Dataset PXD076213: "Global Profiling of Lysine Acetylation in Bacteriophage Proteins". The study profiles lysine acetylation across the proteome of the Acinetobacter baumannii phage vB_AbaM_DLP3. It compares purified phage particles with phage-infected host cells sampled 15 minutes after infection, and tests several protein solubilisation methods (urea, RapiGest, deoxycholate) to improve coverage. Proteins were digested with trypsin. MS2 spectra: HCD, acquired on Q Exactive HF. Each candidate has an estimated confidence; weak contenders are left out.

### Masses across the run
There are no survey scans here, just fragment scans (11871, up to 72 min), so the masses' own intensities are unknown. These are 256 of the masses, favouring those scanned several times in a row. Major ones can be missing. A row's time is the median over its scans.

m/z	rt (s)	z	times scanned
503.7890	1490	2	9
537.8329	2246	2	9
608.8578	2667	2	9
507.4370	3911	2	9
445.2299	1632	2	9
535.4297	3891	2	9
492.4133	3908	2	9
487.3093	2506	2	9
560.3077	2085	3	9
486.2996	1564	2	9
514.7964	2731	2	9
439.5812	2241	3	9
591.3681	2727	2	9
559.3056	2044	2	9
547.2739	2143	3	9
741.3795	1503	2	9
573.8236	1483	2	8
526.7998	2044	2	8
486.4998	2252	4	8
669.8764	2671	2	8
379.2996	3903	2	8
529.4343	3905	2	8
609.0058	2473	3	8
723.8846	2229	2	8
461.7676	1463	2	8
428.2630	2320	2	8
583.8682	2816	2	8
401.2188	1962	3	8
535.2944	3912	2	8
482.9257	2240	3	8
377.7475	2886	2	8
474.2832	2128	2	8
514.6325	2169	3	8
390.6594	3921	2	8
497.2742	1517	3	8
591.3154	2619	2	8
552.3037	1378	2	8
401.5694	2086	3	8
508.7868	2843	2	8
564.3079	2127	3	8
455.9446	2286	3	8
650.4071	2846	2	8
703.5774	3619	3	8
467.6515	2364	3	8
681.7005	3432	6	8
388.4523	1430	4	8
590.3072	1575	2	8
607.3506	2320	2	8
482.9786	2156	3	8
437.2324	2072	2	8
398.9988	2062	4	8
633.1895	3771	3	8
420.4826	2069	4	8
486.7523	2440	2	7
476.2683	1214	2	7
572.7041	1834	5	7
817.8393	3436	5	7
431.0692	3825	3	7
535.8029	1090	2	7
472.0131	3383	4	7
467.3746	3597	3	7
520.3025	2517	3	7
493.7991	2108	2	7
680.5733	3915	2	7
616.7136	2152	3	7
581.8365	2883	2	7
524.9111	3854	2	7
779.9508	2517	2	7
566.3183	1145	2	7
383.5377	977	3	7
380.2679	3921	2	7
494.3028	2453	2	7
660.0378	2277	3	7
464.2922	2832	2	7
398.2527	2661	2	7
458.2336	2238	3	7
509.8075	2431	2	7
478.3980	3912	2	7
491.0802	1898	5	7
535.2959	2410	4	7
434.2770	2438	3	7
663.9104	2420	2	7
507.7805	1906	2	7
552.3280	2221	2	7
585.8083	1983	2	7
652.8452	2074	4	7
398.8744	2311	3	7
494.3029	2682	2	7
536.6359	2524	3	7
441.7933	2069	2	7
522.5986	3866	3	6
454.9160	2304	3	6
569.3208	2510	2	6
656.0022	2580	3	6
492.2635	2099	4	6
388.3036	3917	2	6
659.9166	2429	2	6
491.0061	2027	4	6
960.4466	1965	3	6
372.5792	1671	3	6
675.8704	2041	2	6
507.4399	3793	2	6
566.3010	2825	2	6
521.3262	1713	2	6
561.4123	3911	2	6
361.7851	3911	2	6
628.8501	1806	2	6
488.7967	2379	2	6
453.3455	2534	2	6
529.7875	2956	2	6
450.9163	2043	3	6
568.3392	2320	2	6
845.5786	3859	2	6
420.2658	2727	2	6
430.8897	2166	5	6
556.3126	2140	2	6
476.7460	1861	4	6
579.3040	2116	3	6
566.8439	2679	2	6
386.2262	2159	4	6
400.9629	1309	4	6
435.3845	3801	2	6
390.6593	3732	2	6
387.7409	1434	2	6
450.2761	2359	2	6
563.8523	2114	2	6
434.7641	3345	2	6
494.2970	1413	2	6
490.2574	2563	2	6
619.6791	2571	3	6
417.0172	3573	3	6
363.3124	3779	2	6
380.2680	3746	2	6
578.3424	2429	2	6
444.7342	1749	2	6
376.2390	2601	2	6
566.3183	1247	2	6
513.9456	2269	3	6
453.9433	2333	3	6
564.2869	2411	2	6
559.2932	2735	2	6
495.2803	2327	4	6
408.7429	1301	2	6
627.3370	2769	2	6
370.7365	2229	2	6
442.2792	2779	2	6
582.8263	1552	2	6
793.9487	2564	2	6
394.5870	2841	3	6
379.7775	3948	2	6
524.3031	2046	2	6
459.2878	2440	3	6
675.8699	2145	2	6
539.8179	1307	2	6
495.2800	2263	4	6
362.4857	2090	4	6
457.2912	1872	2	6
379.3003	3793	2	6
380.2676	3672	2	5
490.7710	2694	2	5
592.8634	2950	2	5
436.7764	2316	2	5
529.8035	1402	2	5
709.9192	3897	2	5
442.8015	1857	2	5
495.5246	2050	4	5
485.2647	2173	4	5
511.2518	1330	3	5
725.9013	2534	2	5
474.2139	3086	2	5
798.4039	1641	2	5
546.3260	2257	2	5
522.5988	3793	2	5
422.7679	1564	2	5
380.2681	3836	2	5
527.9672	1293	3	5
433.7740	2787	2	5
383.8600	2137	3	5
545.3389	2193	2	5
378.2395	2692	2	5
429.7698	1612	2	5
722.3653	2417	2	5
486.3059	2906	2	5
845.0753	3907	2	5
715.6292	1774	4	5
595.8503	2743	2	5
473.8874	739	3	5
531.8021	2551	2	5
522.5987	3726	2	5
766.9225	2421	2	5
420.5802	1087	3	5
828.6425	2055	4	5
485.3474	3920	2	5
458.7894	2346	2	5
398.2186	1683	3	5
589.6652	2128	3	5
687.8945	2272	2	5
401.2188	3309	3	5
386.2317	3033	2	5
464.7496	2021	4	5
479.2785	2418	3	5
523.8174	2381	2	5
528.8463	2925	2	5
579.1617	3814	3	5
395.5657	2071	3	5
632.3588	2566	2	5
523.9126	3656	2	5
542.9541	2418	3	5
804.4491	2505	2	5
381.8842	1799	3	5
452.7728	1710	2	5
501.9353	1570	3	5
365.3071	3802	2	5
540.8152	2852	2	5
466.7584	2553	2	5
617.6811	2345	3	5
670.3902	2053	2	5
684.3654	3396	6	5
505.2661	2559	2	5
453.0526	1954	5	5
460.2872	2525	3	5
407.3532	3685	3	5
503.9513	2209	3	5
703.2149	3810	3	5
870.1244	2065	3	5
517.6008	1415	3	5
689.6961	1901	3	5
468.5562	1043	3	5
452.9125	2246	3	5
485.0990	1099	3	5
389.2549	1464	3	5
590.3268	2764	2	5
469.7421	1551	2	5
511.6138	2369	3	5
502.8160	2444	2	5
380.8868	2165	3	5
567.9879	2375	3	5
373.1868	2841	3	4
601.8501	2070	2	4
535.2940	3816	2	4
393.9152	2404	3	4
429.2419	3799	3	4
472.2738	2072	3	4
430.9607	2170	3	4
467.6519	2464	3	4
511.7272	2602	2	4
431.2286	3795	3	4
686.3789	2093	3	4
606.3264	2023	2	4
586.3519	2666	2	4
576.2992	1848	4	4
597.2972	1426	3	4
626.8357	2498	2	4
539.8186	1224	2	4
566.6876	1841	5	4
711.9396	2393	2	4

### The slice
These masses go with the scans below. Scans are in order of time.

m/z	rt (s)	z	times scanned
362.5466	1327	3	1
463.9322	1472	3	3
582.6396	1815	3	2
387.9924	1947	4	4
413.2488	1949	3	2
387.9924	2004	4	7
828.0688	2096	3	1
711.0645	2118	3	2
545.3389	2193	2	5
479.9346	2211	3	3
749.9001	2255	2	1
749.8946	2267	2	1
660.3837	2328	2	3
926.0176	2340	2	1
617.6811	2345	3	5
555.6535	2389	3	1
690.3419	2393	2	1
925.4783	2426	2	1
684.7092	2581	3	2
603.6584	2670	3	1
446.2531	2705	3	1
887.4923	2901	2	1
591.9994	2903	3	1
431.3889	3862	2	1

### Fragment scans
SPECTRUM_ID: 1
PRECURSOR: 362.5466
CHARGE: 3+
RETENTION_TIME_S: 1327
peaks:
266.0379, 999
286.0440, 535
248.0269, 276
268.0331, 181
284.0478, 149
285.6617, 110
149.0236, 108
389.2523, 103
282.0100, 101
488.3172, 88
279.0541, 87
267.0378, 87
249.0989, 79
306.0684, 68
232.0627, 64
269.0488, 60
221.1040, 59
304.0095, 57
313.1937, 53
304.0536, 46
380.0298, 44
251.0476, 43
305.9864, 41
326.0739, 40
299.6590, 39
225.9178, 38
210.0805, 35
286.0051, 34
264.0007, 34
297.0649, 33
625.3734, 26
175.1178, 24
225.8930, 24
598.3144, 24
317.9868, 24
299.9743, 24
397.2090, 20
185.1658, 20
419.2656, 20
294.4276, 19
Fragment matches:
mz,ion
175.1178,y1
389.2523,y3
488.3172,y4
625.3734,y5
313.1937,y5++
419.2656,y7++
249.0989,b2
598.3144,b5
299.6590,b5++
221.1040,a2
Sequences that fit: {"(-17.03)-QHLVHVTIR": 0.45, "(-17.03)-QHLVHVTLR": 0.45}
Mass alone cannot separate the I and L versions.

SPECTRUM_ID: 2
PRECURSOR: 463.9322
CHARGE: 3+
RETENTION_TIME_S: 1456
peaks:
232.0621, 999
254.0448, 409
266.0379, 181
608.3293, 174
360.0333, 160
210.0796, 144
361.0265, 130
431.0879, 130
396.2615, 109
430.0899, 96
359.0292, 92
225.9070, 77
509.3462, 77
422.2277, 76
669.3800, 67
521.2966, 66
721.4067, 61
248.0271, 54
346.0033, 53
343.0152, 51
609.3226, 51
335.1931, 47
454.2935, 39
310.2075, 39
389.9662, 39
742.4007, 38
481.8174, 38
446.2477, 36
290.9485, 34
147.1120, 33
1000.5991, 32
Fragment matches:
mz,ion
147.1120,y1
335.1931,y3
422.2277,y4
521.2966,y5
608.3293,y6
721.4067,y7
396.2615,b4
509.3462,b5
669.3800,b6
Sequences that fit: {"KAPVIC(+57.02)LSVSTSK": 0.99}

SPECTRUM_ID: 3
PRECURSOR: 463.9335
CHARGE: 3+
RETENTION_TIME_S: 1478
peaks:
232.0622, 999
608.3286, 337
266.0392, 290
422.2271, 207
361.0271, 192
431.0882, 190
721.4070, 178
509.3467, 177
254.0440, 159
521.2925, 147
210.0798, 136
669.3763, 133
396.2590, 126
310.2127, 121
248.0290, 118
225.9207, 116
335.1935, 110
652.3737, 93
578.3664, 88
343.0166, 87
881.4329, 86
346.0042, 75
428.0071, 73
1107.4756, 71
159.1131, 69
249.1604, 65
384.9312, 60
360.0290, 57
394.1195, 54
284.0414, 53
The same precursor as scan 2 and at about the same time. The peaks in common include scan 2's b4, b5, b6, y3, y4, y5, y6 and y7.
Fragment matches:
mz,ion
335.1935,y3
422.2271,y4
521.2925,y5
608.3286,y6
721.4070,y7
881.4329,y8
396.2590,b4
509.3467,b5
669.3763,b6
310.2127,PVI internal
Sequences that fit: {"KAPVIC(+57.02)LSVSTSK": 0.99}

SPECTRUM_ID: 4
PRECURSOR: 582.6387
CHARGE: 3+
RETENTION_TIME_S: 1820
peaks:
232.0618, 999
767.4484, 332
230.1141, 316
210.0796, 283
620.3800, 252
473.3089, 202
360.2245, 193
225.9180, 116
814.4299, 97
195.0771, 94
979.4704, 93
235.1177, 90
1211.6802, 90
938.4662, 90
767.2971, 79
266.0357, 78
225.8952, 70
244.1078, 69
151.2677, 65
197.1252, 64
Fragment matches:
mz,ion
360.2245,y3
473.3089,y4
620.3800,y5
767.4484,y6
230.1141,b2
979.4704,b10
235.1177,PH internal
Sequences that fit: {"TQAPHSASAQFFINVK": 0.90}

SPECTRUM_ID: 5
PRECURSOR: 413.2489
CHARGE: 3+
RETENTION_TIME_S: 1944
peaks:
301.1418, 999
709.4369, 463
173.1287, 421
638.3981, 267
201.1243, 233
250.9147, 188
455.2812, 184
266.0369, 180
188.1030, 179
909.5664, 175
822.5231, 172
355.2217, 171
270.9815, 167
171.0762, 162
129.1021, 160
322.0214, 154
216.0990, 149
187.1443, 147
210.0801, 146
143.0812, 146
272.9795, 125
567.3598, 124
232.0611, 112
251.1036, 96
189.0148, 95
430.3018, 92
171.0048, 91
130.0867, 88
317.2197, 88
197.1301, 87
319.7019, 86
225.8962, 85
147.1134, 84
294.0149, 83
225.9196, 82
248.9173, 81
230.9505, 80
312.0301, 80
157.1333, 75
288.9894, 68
Fragment matches:
mz,ion
147.1134,y1
317.2197,y3
430.3018,y4
567.3598,y5
638.3981,y6
319.7019,y6++
709.4369,y7
355.2217,y7++
822.5231,y8
909.5664,y9
455.2812,y9++
216.0990,b2
129.1021,y1-H2O
130.0867,y1-NH3
188.1030,a2
Sequences that fit: {"NTLSLAAHLGIK": 0.99}

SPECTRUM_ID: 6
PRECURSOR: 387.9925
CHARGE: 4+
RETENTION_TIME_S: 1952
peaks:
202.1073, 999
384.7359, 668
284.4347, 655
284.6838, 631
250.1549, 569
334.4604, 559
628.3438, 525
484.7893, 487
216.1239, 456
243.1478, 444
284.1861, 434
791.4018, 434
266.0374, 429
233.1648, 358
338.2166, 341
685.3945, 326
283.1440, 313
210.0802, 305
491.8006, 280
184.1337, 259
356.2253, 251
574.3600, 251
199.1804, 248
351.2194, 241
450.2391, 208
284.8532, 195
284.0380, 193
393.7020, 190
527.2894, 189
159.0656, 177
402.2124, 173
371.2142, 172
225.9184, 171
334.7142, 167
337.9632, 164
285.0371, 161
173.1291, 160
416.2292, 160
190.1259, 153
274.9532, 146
Fragment matches: none
Sequences that fit: no reliable match

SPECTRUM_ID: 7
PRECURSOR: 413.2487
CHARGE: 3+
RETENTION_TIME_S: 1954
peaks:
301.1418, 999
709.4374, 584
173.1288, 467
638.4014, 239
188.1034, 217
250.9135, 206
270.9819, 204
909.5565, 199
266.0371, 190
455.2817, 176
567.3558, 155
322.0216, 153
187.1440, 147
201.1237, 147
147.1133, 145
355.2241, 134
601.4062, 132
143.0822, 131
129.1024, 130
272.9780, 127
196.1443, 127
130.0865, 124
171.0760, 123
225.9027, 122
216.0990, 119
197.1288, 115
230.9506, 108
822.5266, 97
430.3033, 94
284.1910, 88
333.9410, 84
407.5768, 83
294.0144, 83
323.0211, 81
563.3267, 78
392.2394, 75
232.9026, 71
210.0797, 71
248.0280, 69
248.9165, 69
The same precursor as scan 5 and at about the same time. Recurring here: that scan's y1, y4, y6, y7, y7++, y8, y9 and y9++.
Fragment matches:
mz,ion
147.1133,y1
430.3033,y4
638.4014,y6
709.4374,y7
355.2241,y7++
822.5266,y8
909.5565,y9
455.2817,y9++
216.0990,b2
129.1024,y1-H2O
130.0865,y1-NH3
188.1034,a2
407.5768,precursor-NH3+++
Sequences that fit: {"NTLSLAAHLGIK": 0.99}

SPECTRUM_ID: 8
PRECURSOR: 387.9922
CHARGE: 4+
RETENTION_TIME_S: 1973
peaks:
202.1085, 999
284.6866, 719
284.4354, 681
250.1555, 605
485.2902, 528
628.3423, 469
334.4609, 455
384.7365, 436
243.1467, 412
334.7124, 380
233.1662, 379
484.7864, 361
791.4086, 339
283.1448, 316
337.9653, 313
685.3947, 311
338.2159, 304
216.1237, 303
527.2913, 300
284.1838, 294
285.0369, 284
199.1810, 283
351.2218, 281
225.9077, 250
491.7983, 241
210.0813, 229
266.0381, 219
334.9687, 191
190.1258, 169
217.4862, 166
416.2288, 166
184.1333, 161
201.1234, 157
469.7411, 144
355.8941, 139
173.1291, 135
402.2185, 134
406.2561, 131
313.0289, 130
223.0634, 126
Fragment matches: none
Sequences that fit: unassigned

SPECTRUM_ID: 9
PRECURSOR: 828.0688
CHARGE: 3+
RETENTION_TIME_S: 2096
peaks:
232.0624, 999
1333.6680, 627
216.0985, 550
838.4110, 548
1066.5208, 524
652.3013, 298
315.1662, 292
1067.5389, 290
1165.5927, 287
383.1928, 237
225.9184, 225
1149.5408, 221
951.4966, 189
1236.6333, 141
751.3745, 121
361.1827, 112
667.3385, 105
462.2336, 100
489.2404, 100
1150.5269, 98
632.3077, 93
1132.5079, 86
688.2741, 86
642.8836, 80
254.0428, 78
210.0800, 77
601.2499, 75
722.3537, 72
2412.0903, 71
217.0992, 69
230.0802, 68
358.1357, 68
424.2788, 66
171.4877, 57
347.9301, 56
Fragment matches:
mz,ion
361.1827,y3
489.2404,y4
652.3013,y5
751.3745,y6
838.4110,y7
951.4966,y8
1066.5208,y9
1165.5927,y10
1236.6333,y11
1333.6680,y12
667.3385,y12++
216.0985,b2
315.1662,b3
462.2336,b4
722.3537,y13-H2O++
632.3077,b6-H2O
1132.5079,b11-NH3
358.1357,DNQ internal
383.1928,PAVD internal
217.0992,b2 M+1
Sequences that fit: {"SQVFSTAADNQPAVDISVYQGER": 0.99}

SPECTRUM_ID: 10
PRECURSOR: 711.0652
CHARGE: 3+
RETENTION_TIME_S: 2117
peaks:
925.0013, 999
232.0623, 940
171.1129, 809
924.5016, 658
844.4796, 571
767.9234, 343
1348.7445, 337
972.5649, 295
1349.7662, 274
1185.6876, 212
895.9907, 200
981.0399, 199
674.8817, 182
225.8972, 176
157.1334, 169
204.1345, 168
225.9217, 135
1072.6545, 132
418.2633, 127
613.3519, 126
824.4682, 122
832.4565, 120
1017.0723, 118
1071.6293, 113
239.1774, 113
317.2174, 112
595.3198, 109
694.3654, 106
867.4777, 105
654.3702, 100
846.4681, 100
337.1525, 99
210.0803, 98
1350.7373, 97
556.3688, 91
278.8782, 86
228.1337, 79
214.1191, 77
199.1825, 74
Fragment matches:
mz,ion
204.1345,y2
317.2174,y3
418.2633,y4
844.4796,y8
972.5649,y9
1071.6293,y10
1185.6876,y11
1348.7445,y12
674.8817,y12++
767.9234,y14++
867.4777,y16++
895.9907,y17++
924.5016,y18++
981.0399,y19++
171.1129,b2
214.1191,NV internal
228.1337,LGG internal
925.0013,y18++ M+1
Sequences that fit: {"VALGGAQSVYNVKPDLTTLGK": 0.99}

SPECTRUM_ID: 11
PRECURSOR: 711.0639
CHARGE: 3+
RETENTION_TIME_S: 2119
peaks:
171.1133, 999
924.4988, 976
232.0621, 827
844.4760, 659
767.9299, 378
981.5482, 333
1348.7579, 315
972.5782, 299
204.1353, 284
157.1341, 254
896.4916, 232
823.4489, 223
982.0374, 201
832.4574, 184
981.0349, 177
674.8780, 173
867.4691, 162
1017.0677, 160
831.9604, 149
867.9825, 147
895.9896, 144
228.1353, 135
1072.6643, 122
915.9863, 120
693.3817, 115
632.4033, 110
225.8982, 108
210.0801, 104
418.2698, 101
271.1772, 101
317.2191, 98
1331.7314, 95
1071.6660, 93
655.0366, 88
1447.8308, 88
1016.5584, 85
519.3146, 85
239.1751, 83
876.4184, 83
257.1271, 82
Same precursor as scan 10 and at about the same time. The peaks in common include scan 10's y9, y12, y12++, y14++, y16++, y17++, y18++ and y19++.
Fragment matches:
mz,ion
204.1353,y2
317.2191,y3
418.2698,y4
519.3146,y5
632.4033,y6
844.4760,y8
972.5782,y9
1348.7579,y12
674.8780,y12++
1447.8308,y13
767.9299,y14++
831.9604,y15++
867.4691,y16++
895.9896,y17++
924.4988,y18++
981.0349,y19++
1016.5584,y20++
171.1133,b2
1331.7314,y12-NH3
823.4489,y15-NH3++
915.9863,y18-NH3++
228.1353,LGG internal
257.1271,GAQ internal
832.4574,y15++ M+1
896.4916,y17++ M+1
1017.0677,y20++ M+1
Sequences that fit: {"VALGGAQSVYNVKPDLTTLGK": 0.99}

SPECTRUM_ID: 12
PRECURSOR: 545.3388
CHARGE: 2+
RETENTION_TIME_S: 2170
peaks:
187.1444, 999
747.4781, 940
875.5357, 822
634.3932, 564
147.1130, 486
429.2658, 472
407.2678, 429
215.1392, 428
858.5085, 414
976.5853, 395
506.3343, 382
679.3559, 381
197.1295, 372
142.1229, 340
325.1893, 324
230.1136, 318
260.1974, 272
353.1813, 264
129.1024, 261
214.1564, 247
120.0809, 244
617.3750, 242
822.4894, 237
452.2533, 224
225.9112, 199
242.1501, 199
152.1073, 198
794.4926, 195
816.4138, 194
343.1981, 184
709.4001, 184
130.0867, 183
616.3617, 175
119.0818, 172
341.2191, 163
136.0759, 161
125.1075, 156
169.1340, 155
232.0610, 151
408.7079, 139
Fragment matches:
mz,ion
147.1130,y1
260.1974,y2
407.2678,y3
506.3343,y4
634.3932,y5
747.4781,y6
875.5357,y7
976.5853,y8
215.1392,b2
343.1981,b3
129.1024,y1-H2O
130.0867,y1-NH3
858.5085,y7-NH3
197.1295,b2-H2O
325.1893,b3-H2O
187.1444,a2
214.1564,QI-CO internal
230.1136,TQ internal
242.1501,QI internal
341.2191,IQV internal
120.0809,imm(F)
Sequences that fit: {"LTQIQVFLK": 0.99}

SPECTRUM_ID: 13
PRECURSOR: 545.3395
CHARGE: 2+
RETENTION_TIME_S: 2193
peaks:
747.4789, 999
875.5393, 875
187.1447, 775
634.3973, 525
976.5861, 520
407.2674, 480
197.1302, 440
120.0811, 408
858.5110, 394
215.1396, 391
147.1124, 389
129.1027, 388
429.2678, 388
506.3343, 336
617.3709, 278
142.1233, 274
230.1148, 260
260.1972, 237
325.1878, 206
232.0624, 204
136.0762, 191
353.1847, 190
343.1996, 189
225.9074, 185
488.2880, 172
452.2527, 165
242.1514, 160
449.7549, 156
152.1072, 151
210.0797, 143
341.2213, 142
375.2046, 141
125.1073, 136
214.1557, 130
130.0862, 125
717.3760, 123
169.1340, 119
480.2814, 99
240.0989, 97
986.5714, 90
Same precursor as scan 12 and at about the same time. Shared peaks include that scan's y1, y2, y3, y4, y5, y6, y7 and y8.
Fragment matches:
mz,ion
147.1124,y1
260.1972,y2
407.2674,y3
506.3343,y4
634.3973,y5
747.4789,y6
875.5393,y7
976.5861,y8
215.1396,b2
343.1996,b3
129.1027,y1-H2O
130.0862,y1-NH3
617.3709,y5-NH3
858.5110,y7-NH3
480.2814,y8-NH3++
197.1302,b2-H2O
325.1878,b3-H2O
187.1447,a2
214.1557,QI-CO internal
230.1148,TQ internal
242.1514,QI internal
341.2213,IQV internal
375.2046,QVF internal
488.2880,IQVF internal
120.0811,imm(F)
Sequences that fit: {"LTQIQVFLK": 0.99}

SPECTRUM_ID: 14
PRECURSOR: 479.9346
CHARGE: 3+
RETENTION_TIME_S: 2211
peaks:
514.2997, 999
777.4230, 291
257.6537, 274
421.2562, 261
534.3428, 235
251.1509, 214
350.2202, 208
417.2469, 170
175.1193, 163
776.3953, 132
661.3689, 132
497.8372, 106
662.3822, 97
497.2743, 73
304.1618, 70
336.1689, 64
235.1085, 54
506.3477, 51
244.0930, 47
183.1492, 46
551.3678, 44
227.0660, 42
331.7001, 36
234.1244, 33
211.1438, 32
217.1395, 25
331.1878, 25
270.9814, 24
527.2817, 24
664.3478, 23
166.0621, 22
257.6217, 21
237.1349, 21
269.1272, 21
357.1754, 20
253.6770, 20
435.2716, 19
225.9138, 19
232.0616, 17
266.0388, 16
Fragment matches:
mz,ion
175.1193,y1
304.1618,y2
417.2469,y3
514.2997,y4
257.6537,y4++
661.3689,y5
331.1878,y5++
776.3953,y6
251.1509,b2
350.2202,b3
421.2562,b4
534.3428,b5
331.7001,b6++
777.4230,b7
497.2743,y4-NH3
506.3477,a5
183.1492,PL-CO internal
211.1438,PL internal
237.1349,HV internal
244.0930,QD internal
357.1754,LQD internal
Sequences that fit: {"LHVALQDFPLER": 0.99}

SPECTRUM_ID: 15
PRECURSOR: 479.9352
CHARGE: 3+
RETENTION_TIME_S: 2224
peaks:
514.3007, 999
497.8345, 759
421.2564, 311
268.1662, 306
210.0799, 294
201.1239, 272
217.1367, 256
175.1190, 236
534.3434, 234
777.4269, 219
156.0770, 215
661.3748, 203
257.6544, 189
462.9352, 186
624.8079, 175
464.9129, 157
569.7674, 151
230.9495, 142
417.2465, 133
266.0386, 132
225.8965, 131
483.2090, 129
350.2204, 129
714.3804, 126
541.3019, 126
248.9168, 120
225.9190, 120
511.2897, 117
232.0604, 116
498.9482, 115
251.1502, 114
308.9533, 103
Same precursor as scan 14 and at about the same time. The peaks in common include scan 14's b4, b5, b7, y1, y3, y4, y4++ and y5.
Fragment matches:
mz,ion
175.1190,y1
417.2465,y3
514.3007,y4
257.6544,y4++
661.3748,y5
251.1502,b2
350.2204,b3
421.2564,b4
534.3434,b5
777.4269,b7
Sequences that fit: {"LHVALQDFPLER": 0.99}

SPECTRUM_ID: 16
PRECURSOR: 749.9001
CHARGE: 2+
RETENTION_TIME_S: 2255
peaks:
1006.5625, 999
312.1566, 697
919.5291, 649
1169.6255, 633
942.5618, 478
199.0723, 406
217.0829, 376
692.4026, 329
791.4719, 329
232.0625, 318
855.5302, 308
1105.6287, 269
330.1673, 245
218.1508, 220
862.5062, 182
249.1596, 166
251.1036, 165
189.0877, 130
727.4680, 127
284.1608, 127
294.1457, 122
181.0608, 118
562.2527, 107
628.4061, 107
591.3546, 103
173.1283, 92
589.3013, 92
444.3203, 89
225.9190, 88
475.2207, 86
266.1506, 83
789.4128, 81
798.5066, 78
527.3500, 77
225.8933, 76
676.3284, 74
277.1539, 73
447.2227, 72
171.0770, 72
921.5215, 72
Fragment matches:
mz,ion
218.1508,y2
444.3203,y4
591.3546,y5
692.4026,y6
791.4719,y7
862.5062,y8
919.5291,y9
1006.5625,y10
1169.6255,y11
217.0829,b2
330.1673,b3
628.4061,y6-CH4SO
727.4680,y7-CH4SO
798.5066,y8-CH4SO
855.5302,y9-CH4SO
942.5618,y10-CH4SO
1105.6287,y11-CH4SO
199.0723,b2-H2O
312.1566,b3-H2O
475.2207,b4-H2O
562.2527,b5-H2O
189.0877,a2
249.1596,IY-CO internal
251.1036,YS internal
277.1539,IY internal
Sequences that fit: {"ESIYSGAVTM(+15.99)LIAK": 0.99}

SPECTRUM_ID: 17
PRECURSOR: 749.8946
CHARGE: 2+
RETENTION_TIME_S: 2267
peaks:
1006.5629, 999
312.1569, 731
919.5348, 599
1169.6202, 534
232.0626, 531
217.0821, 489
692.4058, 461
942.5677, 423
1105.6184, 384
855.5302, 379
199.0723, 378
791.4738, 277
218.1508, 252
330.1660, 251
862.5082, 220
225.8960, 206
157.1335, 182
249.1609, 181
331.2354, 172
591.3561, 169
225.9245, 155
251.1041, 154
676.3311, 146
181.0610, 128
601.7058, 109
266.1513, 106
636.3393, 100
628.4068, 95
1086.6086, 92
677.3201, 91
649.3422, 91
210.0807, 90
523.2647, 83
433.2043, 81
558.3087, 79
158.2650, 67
The same precursor as scan 16 and at about the same time. Shared peaks include scan 16's y2, y5, y6, y7, y8, y9, y10 and y11.
Fragment matches:
mz,ion
218.1508,y2
331.2354,y3
591.3561,y5
692.4058,y6
791.4738,y7
862.5082,y8
919.5348,y9
1006.5629,y10
1169.6202,y11
217.0821,b2
330.1660,b3
628.4068,y6-CH4SO
855.5302,y9-CH4SO
942.5677,y10-CH4SO
199.0723,b2-H2O
312.1569,b3-H2O
251.1041,YS internal
Sequences that fit: {"ESIYSGAVTM(+15.99)LIAK": 0.99}

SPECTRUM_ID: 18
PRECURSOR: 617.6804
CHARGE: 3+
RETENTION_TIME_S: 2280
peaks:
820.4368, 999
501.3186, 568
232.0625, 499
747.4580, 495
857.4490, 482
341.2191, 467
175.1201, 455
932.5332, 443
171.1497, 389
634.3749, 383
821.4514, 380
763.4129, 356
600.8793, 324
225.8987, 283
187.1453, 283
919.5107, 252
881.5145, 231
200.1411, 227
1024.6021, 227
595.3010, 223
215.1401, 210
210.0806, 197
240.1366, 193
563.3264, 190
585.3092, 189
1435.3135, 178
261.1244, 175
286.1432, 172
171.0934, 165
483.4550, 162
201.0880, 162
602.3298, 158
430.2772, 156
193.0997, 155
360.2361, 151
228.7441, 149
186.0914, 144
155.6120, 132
Fragment matches:
mz,ion
175.1201,y1
430.2772,y4
501.3186,y5
763.4129,y7
820.4368,y8
919.5107,y9
563.3264,b6
634.3749,b7
747.4580,b8
932.5332,b10
881.5145,y18-H2O++
Sequences that fit: {"AGIIHAAIGQVGFDAAAIR": 0.99}

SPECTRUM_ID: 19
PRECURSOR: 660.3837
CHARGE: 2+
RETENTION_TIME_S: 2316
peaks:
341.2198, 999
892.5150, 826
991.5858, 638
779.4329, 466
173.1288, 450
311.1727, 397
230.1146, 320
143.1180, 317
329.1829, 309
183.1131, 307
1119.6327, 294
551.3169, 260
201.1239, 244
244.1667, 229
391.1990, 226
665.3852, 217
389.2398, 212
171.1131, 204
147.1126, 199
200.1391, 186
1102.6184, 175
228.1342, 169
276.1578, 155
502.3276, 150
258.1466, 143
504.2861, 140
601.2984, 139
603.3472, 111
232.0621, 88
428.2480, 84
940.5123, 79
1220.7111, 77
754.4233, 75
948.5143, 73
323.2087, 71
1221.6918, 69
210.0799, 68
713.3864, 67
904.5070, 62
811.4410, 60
Fragment matches:
mz,ion
147.1126,y1
276.1578,y2
389.2398,y3
502.3276,y4
665.3852,y5
779.4329,y6
892.5150,y7
991.5858,y8
1119.6327,y9
1220.7111,y10
201.1239,b2
329.1829,b3
428.2480,b4
258.1466,y2-H2O
1102.6184,y9-NH3
551.3169,y9-H2O++
183.1131,b2-H2O
311.1727,b3-H2O
173.1288,a2
200.1391,QV-CO internal
228.1342,QV internal
230.1146,TQ internal
341.2198,QVL internal
391.1990,LNY internal
504.2861,LNYL internal
Sequences that fit: {"VTQVLNYLIEK": 0.99}

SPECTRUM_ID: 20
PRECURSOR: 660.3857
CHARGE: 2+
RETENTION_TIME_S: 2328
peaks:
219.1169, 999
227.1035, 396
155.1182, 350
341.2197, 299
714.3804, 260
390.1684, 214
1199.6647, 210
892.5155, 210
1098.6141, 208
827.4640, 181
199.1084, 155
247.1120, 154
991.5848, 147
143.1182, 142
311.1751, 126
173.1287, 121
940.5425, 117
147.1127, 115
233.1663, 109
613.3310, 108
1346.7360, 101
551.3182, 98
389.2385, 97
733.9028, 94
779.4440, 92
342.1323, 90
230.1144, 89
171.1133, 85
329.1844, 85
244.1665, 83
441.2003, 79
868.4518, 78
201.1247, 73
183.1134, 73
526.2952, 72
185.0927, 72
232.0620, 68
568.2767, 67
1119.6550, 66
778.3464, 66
Same precursor as scan 19 and at about the same time. Recurring here: that scan's b2, b3, y1, y3, y6, y7, y8 and y9.
Fragment matches:
mz,ion
147.1127,y1
389.2385,y3
779.4440,y6
892.5155,y7
991.5848,y8
1119.6550,y9
201.1247,b2
329.1844,b3
551.3182,y9-H2O++
183.1134,b2-H2O
311.1751,b3-H2O
173.1287,a2
341.2197,QVL internal
Sequences that fit: {"VTQVLNYLIEK": 0.99}

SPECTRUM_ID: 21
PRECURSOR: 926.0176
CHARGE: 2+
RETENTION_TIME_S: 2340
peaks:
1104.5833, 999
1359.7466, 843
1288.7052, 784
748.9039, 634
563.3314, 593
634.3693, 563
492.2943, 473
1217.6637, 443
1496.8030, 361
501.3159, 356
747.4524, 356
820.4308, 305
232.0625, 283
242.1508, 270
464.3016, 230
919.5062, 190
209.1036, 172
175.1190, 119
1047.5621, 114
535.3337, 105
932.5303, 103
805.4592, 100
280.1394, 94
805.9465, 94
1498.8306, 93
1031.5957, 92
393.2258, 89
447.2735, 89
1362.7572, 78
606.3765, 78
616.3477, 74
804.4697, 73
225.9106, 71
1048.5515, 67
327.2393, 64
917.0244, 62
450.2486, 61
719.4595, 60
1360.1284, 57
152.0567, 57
The same neutral mass as scan 18, in a different charge state. Recurring here: scan 18's b6, b7, b8, b10, y1, y5, y8 and y9.
Fragment matches:
mz,ion
175.1190,y1
501.3159,y5
616.3477,y6
820.4308,y8
919.5062,y9
1047.5621,y10
1104.5833,y11
1217.6637,y12
1288.7052,y13
1359.7466,y14
1496.8030,y15
748.9039,y15++
242.1508,b3
492.2943,b5
563.3314,b6
634.3693,b7
747.4524,b8
804.4697,b9
932.5303,b10
1031.5957,b11
464.3016,a5
535.3337,a6
606.3765,a7
719.4595,a8
209.1036,HA internal
280.1394,HAA internal
393.2258,IHAA internal
Sequences that fit: {"AGIIHAAIGQVGFDAAAIR": 0.99}

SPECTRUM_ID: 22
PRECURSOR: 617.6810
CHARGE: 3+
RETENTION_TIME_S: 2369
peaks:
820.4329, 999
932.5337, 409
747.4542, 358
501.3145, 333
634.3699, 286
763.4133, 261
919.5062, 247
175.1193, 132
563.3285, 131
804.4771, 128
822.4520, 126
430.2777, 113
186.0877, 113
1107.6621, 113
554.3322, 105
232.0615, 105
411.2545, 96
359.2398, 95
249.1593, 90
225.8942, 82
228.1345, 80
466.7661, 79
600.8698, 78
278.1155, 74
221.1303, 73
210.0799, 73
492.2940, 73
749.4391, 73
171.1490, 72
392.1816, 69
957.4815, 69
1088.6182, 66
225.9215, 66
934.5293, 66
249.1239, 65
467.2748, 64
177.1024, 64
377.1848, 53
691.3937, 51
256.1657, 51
Same neutral mass as scan 21, at another charge and at about the same time. Recurring here: scan 21's b7, b8, b9, b10, y1, y5, y8 and y9.
Fragment matches:
mz,ion
175.1193,y1
359.2398,y3
430.2777,y4
501.3145,y5
763.4133,y7
820.4329,y8
919.5062,y9
492.2940,b5
563.3285,b6
634.3699,b7
747.4542,b8
804.4771,b9
932.5337,b10
466.7661,b10++
1088.6182,b12
186.0877,GQ internal
228.1345,QV internal
256.1657,AAI internal
Sequences that fit: {"AGIIHAAIGQVGFDAAAIR": 0.99}

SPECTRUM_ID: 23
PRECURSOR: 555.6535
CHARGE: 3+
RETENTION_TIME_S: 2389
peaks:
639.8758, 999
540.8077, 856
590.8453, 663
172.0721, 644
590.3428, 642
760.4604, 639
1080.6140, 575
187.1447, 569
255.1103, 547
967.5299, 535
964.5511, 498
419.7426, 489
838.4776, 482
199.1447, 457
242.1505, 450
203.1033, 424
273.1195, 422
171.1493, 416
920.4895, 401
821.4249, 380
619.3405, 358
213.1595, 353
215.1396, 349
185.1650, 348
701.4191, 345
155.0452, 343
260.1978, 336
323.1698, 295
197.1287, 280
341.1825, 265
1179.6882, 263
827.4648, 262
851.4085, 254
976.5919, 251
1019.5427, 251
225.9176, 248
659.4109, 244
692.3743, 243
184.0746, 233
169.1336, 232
Fragment matches:
mz,ion
260.1978,y2
701.4191,y6
838.4776,y7
419.7426,y7++
967.5299,y8
1080.6140,y9
540.8077,y9++
1179.6882,y10
590.3428,y10++
639.8758,y11++
172.0721,b2
273.1195,b3
155.0452,b2-NH3
255.1103,b3-H2O
171.1493,VV-CO internal
185.1650,IV-CO internal
187.1447,TI-CO internal
197.1287,TI-H2O internal
199.1447,VV internal
213.1595,IV internal
215.1396,TI internal
590.8453,y10++ M+1
Sequences that fit: {"GNTIVVIEHNLDVIK via the M+1 peak": 0.99}

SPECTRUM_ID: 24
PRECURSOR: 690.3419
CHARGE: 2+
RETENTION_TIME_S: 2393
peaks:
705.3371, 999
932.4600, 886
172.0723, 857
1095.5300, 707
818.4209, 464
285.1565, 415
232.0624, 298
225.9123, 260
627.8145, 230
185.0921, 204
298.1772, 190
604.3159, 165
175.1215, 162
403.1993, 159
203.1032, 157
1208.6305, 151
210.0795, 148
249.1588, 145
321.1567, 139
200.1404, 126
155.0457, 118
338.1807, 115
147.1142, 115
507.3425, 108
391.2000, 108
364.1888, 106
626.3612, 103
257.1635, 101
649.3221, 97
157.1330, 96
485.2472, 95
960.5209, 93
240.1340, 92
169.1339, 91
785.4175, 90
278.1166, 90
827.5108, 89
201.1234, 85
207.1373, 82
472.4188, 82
Fragment matches:
mz,ion
175.1215,y1
338.1807,y2
485.2472,y3
705.3371,y5
818.4209,y6
932.4600,y7
1095.5300,y8
1208.6305,y9
172.0723,b2
285.1565,b3
321.1567,y2-NH3
155.0457,b2-NH3
257.1635,a3
278.1166,YN internal
391.2000,NLY internal
Sequences that fit: {"GNLYNLGYFYR": 0.99}

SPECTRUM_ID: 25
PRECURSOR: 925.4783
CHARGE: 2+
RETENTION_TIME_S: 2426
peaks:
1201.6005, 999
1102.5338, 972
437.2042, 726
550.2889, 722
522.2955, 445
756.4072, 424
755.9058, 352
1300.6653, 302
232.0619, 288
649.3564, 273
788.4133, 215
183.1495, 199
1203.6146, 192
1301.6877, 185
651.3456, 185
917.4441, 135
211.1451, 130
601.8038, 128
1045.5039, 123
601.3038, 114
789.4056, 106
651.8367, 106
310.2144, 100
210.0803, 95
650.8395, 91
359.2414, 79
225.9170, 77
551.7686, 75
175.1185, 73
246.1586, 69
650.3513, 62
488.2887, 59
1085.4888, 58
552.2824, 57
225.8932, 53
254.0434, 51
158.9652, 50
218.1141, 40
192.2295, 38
Fragment matches:
mz,ion
175.1185,y1
246.1586,y2
359.2414,y3
488.2887,y4
651.3456,y5
788.4133,y6
917.4441,y7
1045.5039,y8
1102.5338,y9
551.7686,y9++
1201.6005,y10
601.3038,y10++
1300.6653,y11
650.8395,y11++
755.9058,y13++
437.2042,b4
550.2889,b5
649.3564,b6
1085.4888,y9-NH3
522.2955,a5
183.1495,PL-CO internal
211.1451,PL internal
310.2144,PLV internal
601.8038,y10++ M+1
756.4072,y13++ M+1
Sequences that fit: {"(-17.03)-QLDPLVVGQEHYEIAR": 0.99}

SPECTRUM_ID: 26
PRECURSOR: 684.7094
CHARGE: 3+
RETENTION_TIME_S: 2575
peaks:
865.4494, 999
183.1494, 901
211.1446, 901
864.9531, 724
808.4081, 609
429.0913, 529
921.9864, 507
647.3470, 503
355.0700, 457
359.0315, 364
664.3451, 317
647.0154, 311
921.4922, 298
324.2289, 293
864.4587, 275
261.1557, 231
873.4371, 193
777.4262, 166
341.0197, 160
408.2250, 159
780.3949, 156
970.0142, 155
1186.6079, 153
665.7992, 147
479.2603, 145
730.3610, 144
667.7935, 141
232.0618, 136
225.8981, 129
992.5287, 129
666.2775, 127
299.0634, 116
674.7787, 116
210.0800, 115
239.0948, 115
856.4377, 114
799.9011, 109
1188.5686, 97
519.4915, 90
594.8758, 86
Fragment matches:
mz,ion
261.1557,y3
408.2250,y4
479.2603,y5
664.3451,y7
777.4262,y8
864.4587,y9
992.5287,y10
1186.6079,y12
730.3610,y14++
808.4081,y16++
864.9531,y17++
921.4922,y18++
970.0142,y19++
647.0154,y19+++
211.1446,b2
324.2289,b3
799.9011,y16-NH3++
856.4377,y17-NH3++
183.1494,a2
647.3470,y19+++ M+1
865.4494,y17++ M+1
921.9864,y18++ M+1
Sequences that fit: {"IPLLGVC(+57.02)LGHQSIGQAFGGK": 0.99}

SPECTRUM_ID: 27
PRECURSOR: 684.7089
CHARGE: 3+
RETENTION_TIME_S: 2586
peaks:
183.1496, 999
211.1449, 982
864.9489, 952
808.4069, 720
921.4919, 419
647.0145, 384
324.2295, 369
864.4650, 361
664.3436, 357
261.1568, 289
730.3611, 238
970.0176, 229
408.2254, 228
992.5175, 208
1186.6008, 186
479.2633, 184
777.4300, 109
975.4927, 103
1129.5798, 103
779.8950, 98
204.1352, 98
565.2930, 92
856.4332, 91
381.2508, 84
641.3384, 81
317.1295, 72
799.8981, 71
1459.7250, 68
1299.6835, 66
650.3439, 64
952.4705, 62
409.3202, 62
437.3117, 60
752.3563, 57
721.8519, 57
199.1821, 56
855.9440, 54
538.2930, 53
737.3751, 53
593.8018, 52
The same precursor as scan 26 and at about the same time. Recurring here: scan 26's y10, y12, y14++, y16++, y17++, y18++, y19++ and y19+++.
Fragment matches:
mz,ion
204.1352,y2
261.1568,y3
408.2254,y4
479.2633,y5
664.3436,y7
777.4300,y8
864.4650,y9
992.5175,y10
1129.5798,y11
565.2930,y11++
1186.6008,y12
593.8018,y12++
1299.6835,y13
650.3439,y13++
1459.7250,y14
730.3611,y14++
779.8950,y15++
808.4069,y16++
864.9489,y17++
921.4919,y18++
970.0176,y19++
647.0145,y19+++
211.1449,b2
324.2295,b3
437.3117,b4
975.4927,y10-NH3
641.3384,y13-H2O++
721.8519,y14-NH3++
799.8981,y16-NH3++
855.9440,y17-H2O++
856.4332,y17-NH3++
183.1496,a2
409.3202,a4
317.1295,GVC(+57.02) internal
381.2508,PLLG internal
Sequences that fit: {"IPLLGVC(+57.02)LGHQSIGQAFGGK": 0.99}

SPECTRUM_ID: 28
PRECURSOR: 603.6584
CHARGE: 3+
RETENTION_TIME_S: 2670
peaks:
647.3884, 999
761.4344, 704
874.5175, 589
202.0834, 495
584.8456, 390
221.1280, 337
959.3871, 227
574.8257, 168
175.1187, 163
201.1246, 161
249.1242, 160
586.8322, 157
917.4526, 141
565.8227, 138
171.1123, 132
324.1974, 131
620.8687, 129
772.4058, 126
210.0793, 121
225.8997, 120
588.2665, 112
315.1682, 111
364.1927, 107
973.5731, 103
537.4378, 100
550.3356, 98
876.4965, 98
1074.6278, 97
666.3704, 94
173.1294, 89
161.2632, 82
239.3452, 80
Fragment matches:
mz,ion
175.1187,y1
550.3356,y4
647.3884,y5
324.1974,y5++
761.4344,y6
874.5175,y7
973.5731,y8
1074.6278,y9
202.0834,b2
315.1682,b3
588.2665,b6
917.4526,b9-H2O
173.1294,LS-CO internal
201.1246,LS internal
221.1280,FT-CO internal
249.1242,FT internal
Sequences that fit: {"SNLSGEFTVINPYLVR": 0.99}

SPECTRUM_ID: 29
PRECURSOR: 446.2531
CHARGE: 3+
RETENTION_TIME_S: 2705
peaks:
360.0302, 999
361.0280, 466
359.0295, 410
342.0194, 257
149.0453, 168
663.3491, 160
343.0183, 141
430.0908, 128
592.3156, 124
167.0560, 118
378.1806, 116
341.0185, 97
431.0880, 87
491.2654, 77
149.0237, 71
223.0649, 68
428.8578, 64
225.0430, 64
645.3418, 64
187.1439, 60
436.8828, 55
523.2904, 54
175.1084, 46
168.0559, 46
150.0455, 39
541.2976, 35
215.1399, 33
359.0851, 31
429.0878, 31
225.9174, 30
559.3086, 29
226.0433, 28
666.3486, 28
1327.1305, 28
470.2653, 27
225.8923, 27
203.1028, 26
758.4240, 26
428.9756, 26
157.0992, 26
Fragment matches: none
Sequences that fit: no peptide assigned
Seems to contain ions of: TTLTAAIATIC(+57.02)AK, charge 3, m/z 445.58; its peaks: b2 203.1028, y3 378.1806, y4 491.2654, b6 559.3086, y5 592.3156, y6 663.3491

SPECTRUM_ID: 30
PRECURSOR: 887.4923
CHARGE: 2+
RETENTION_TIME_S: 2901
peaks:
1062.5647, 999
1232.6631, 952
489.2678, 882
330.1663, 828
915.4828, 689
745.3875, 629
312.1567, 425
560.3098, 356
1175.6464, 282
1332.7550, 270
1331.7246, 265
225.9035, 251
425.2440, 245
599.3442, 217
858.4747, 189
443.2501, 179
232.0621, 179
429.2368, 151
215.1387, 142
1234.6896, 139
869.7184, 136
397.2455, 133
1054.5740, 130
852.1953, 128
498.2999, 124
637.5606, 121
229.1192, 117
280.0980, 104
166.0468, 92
Fragment matches:
mz,ion
489.2678,y5
560.3098,y6
745.3875,y8
858.4747,y9
915.4828,y10
1062.5647,y11
1175.6464,y12
1232.6631,y13
1331.7246,y14
229.1192,b2
330.1663,b3
443.2501,b4
599.3442,b6
312.1567,b3-H2O
425.2440,b4-H2O
215.1387,TL internal
429.2368,DTLV internal
Sequences that fit: {"LDTLVGIFGIGQAPTGSK": 0.99}

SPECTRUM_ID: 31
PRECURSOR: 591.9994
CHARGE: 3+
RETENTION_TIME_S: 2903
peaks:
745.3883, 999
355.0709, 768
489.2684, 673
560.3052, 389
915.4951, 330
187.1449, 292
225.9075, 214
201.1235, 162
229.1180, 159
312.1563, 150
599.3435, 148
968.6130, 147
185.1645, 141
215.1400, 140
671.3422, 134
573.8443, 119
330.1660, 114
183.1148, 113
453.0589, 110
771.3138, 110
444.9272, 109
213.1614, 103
Same neutral mass as scan 30, at another charge and at about the same time. The peaks in common include that scan's b2, b3, b6, y5, y6, y8 and y10.
Fragment matches:
mz,ion
489.2684,y5
560.3052,y6
745.3883,y8
915.4951,y10
229.1180,b2
330.1660,b3
599.3435,b6
671.3422,y7-NH3
312.1563,b3-H2O
201.1235,a2
185.1645,LV-CO internal
187.1449,TL-CO internal
213.1614,LV internal
215.1400,TL internal
Sequences that fit: {"LDTLVGIFGIGQAPTGSK": 0.90}

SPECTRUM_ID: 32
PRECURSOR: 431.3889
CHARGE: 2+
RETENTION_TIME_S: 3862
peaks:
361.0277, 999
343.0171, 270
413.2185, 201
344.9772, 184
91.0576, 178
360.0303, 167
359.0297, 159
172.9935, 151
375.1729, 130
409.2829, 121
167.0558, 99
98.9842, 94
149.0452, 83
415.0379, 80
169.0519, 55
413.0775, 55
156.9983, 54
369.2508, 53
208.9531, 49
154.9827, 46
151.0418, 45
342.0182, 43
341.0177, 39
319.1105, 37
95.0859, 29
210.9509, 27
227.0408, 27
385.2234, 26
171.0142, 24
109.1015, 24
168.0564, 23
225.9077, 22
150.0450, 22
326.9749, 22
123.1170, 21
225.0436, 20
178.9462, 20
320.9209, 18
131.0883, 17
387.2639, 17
Fragment matches: none
Sequences that fit: no confident match

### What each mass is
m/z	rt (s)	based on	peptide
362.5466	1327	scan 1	(-17.03)-QHLVHVTIR (I or L uncertain)
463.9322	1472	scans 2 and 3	KAPVIC(+57.02)LSVSTSK
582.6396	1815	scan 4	TQAPHSASAQFFINVK
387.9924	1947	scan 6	unlabelled
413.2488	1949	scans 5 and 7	NTLSLAAHLGIK
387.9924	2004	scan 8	unlabelled
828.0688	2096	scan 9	SQVFSTAADNQPAVDISVYQGER
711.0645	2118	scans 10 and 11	VALGGAQSVYNVKPDLTTLGK
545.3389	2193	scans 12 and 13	LTQIQVFLK
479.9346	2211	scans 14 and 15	LHVALQDFPLER
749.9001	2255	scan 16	ESIYSGAVTM(+15.99)LIAK
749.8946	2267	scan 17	ESIYSGAVTM(+15.99)LIAK
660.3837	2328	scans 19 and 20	VTQVLNYLIEK
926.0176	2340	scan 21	AGIIHAAIGQVGFDAAAIR
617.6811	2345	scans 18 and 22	AGIIHAAIGQVGFDAAAIR
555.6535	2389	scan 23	GNTIVVIEHNLDVIK via the M+1 peak
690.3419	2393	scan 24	GNLYNLGYFYR
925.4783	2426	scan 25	(-17.03)-QLDPLVVGQEHYEIAR
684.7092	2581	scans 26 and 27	IPLLGVC(+57.02)LGHQSIGQAFGGK
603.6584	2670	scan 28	SNLSGEFTVINPYLVR
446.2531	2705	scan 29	unlabelled
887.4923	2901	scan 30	LDTLVGIFGIGQAPTGSK
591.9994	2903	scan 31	LDTLVGIFGIGQAPTGSK
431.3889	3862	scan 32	unlabelled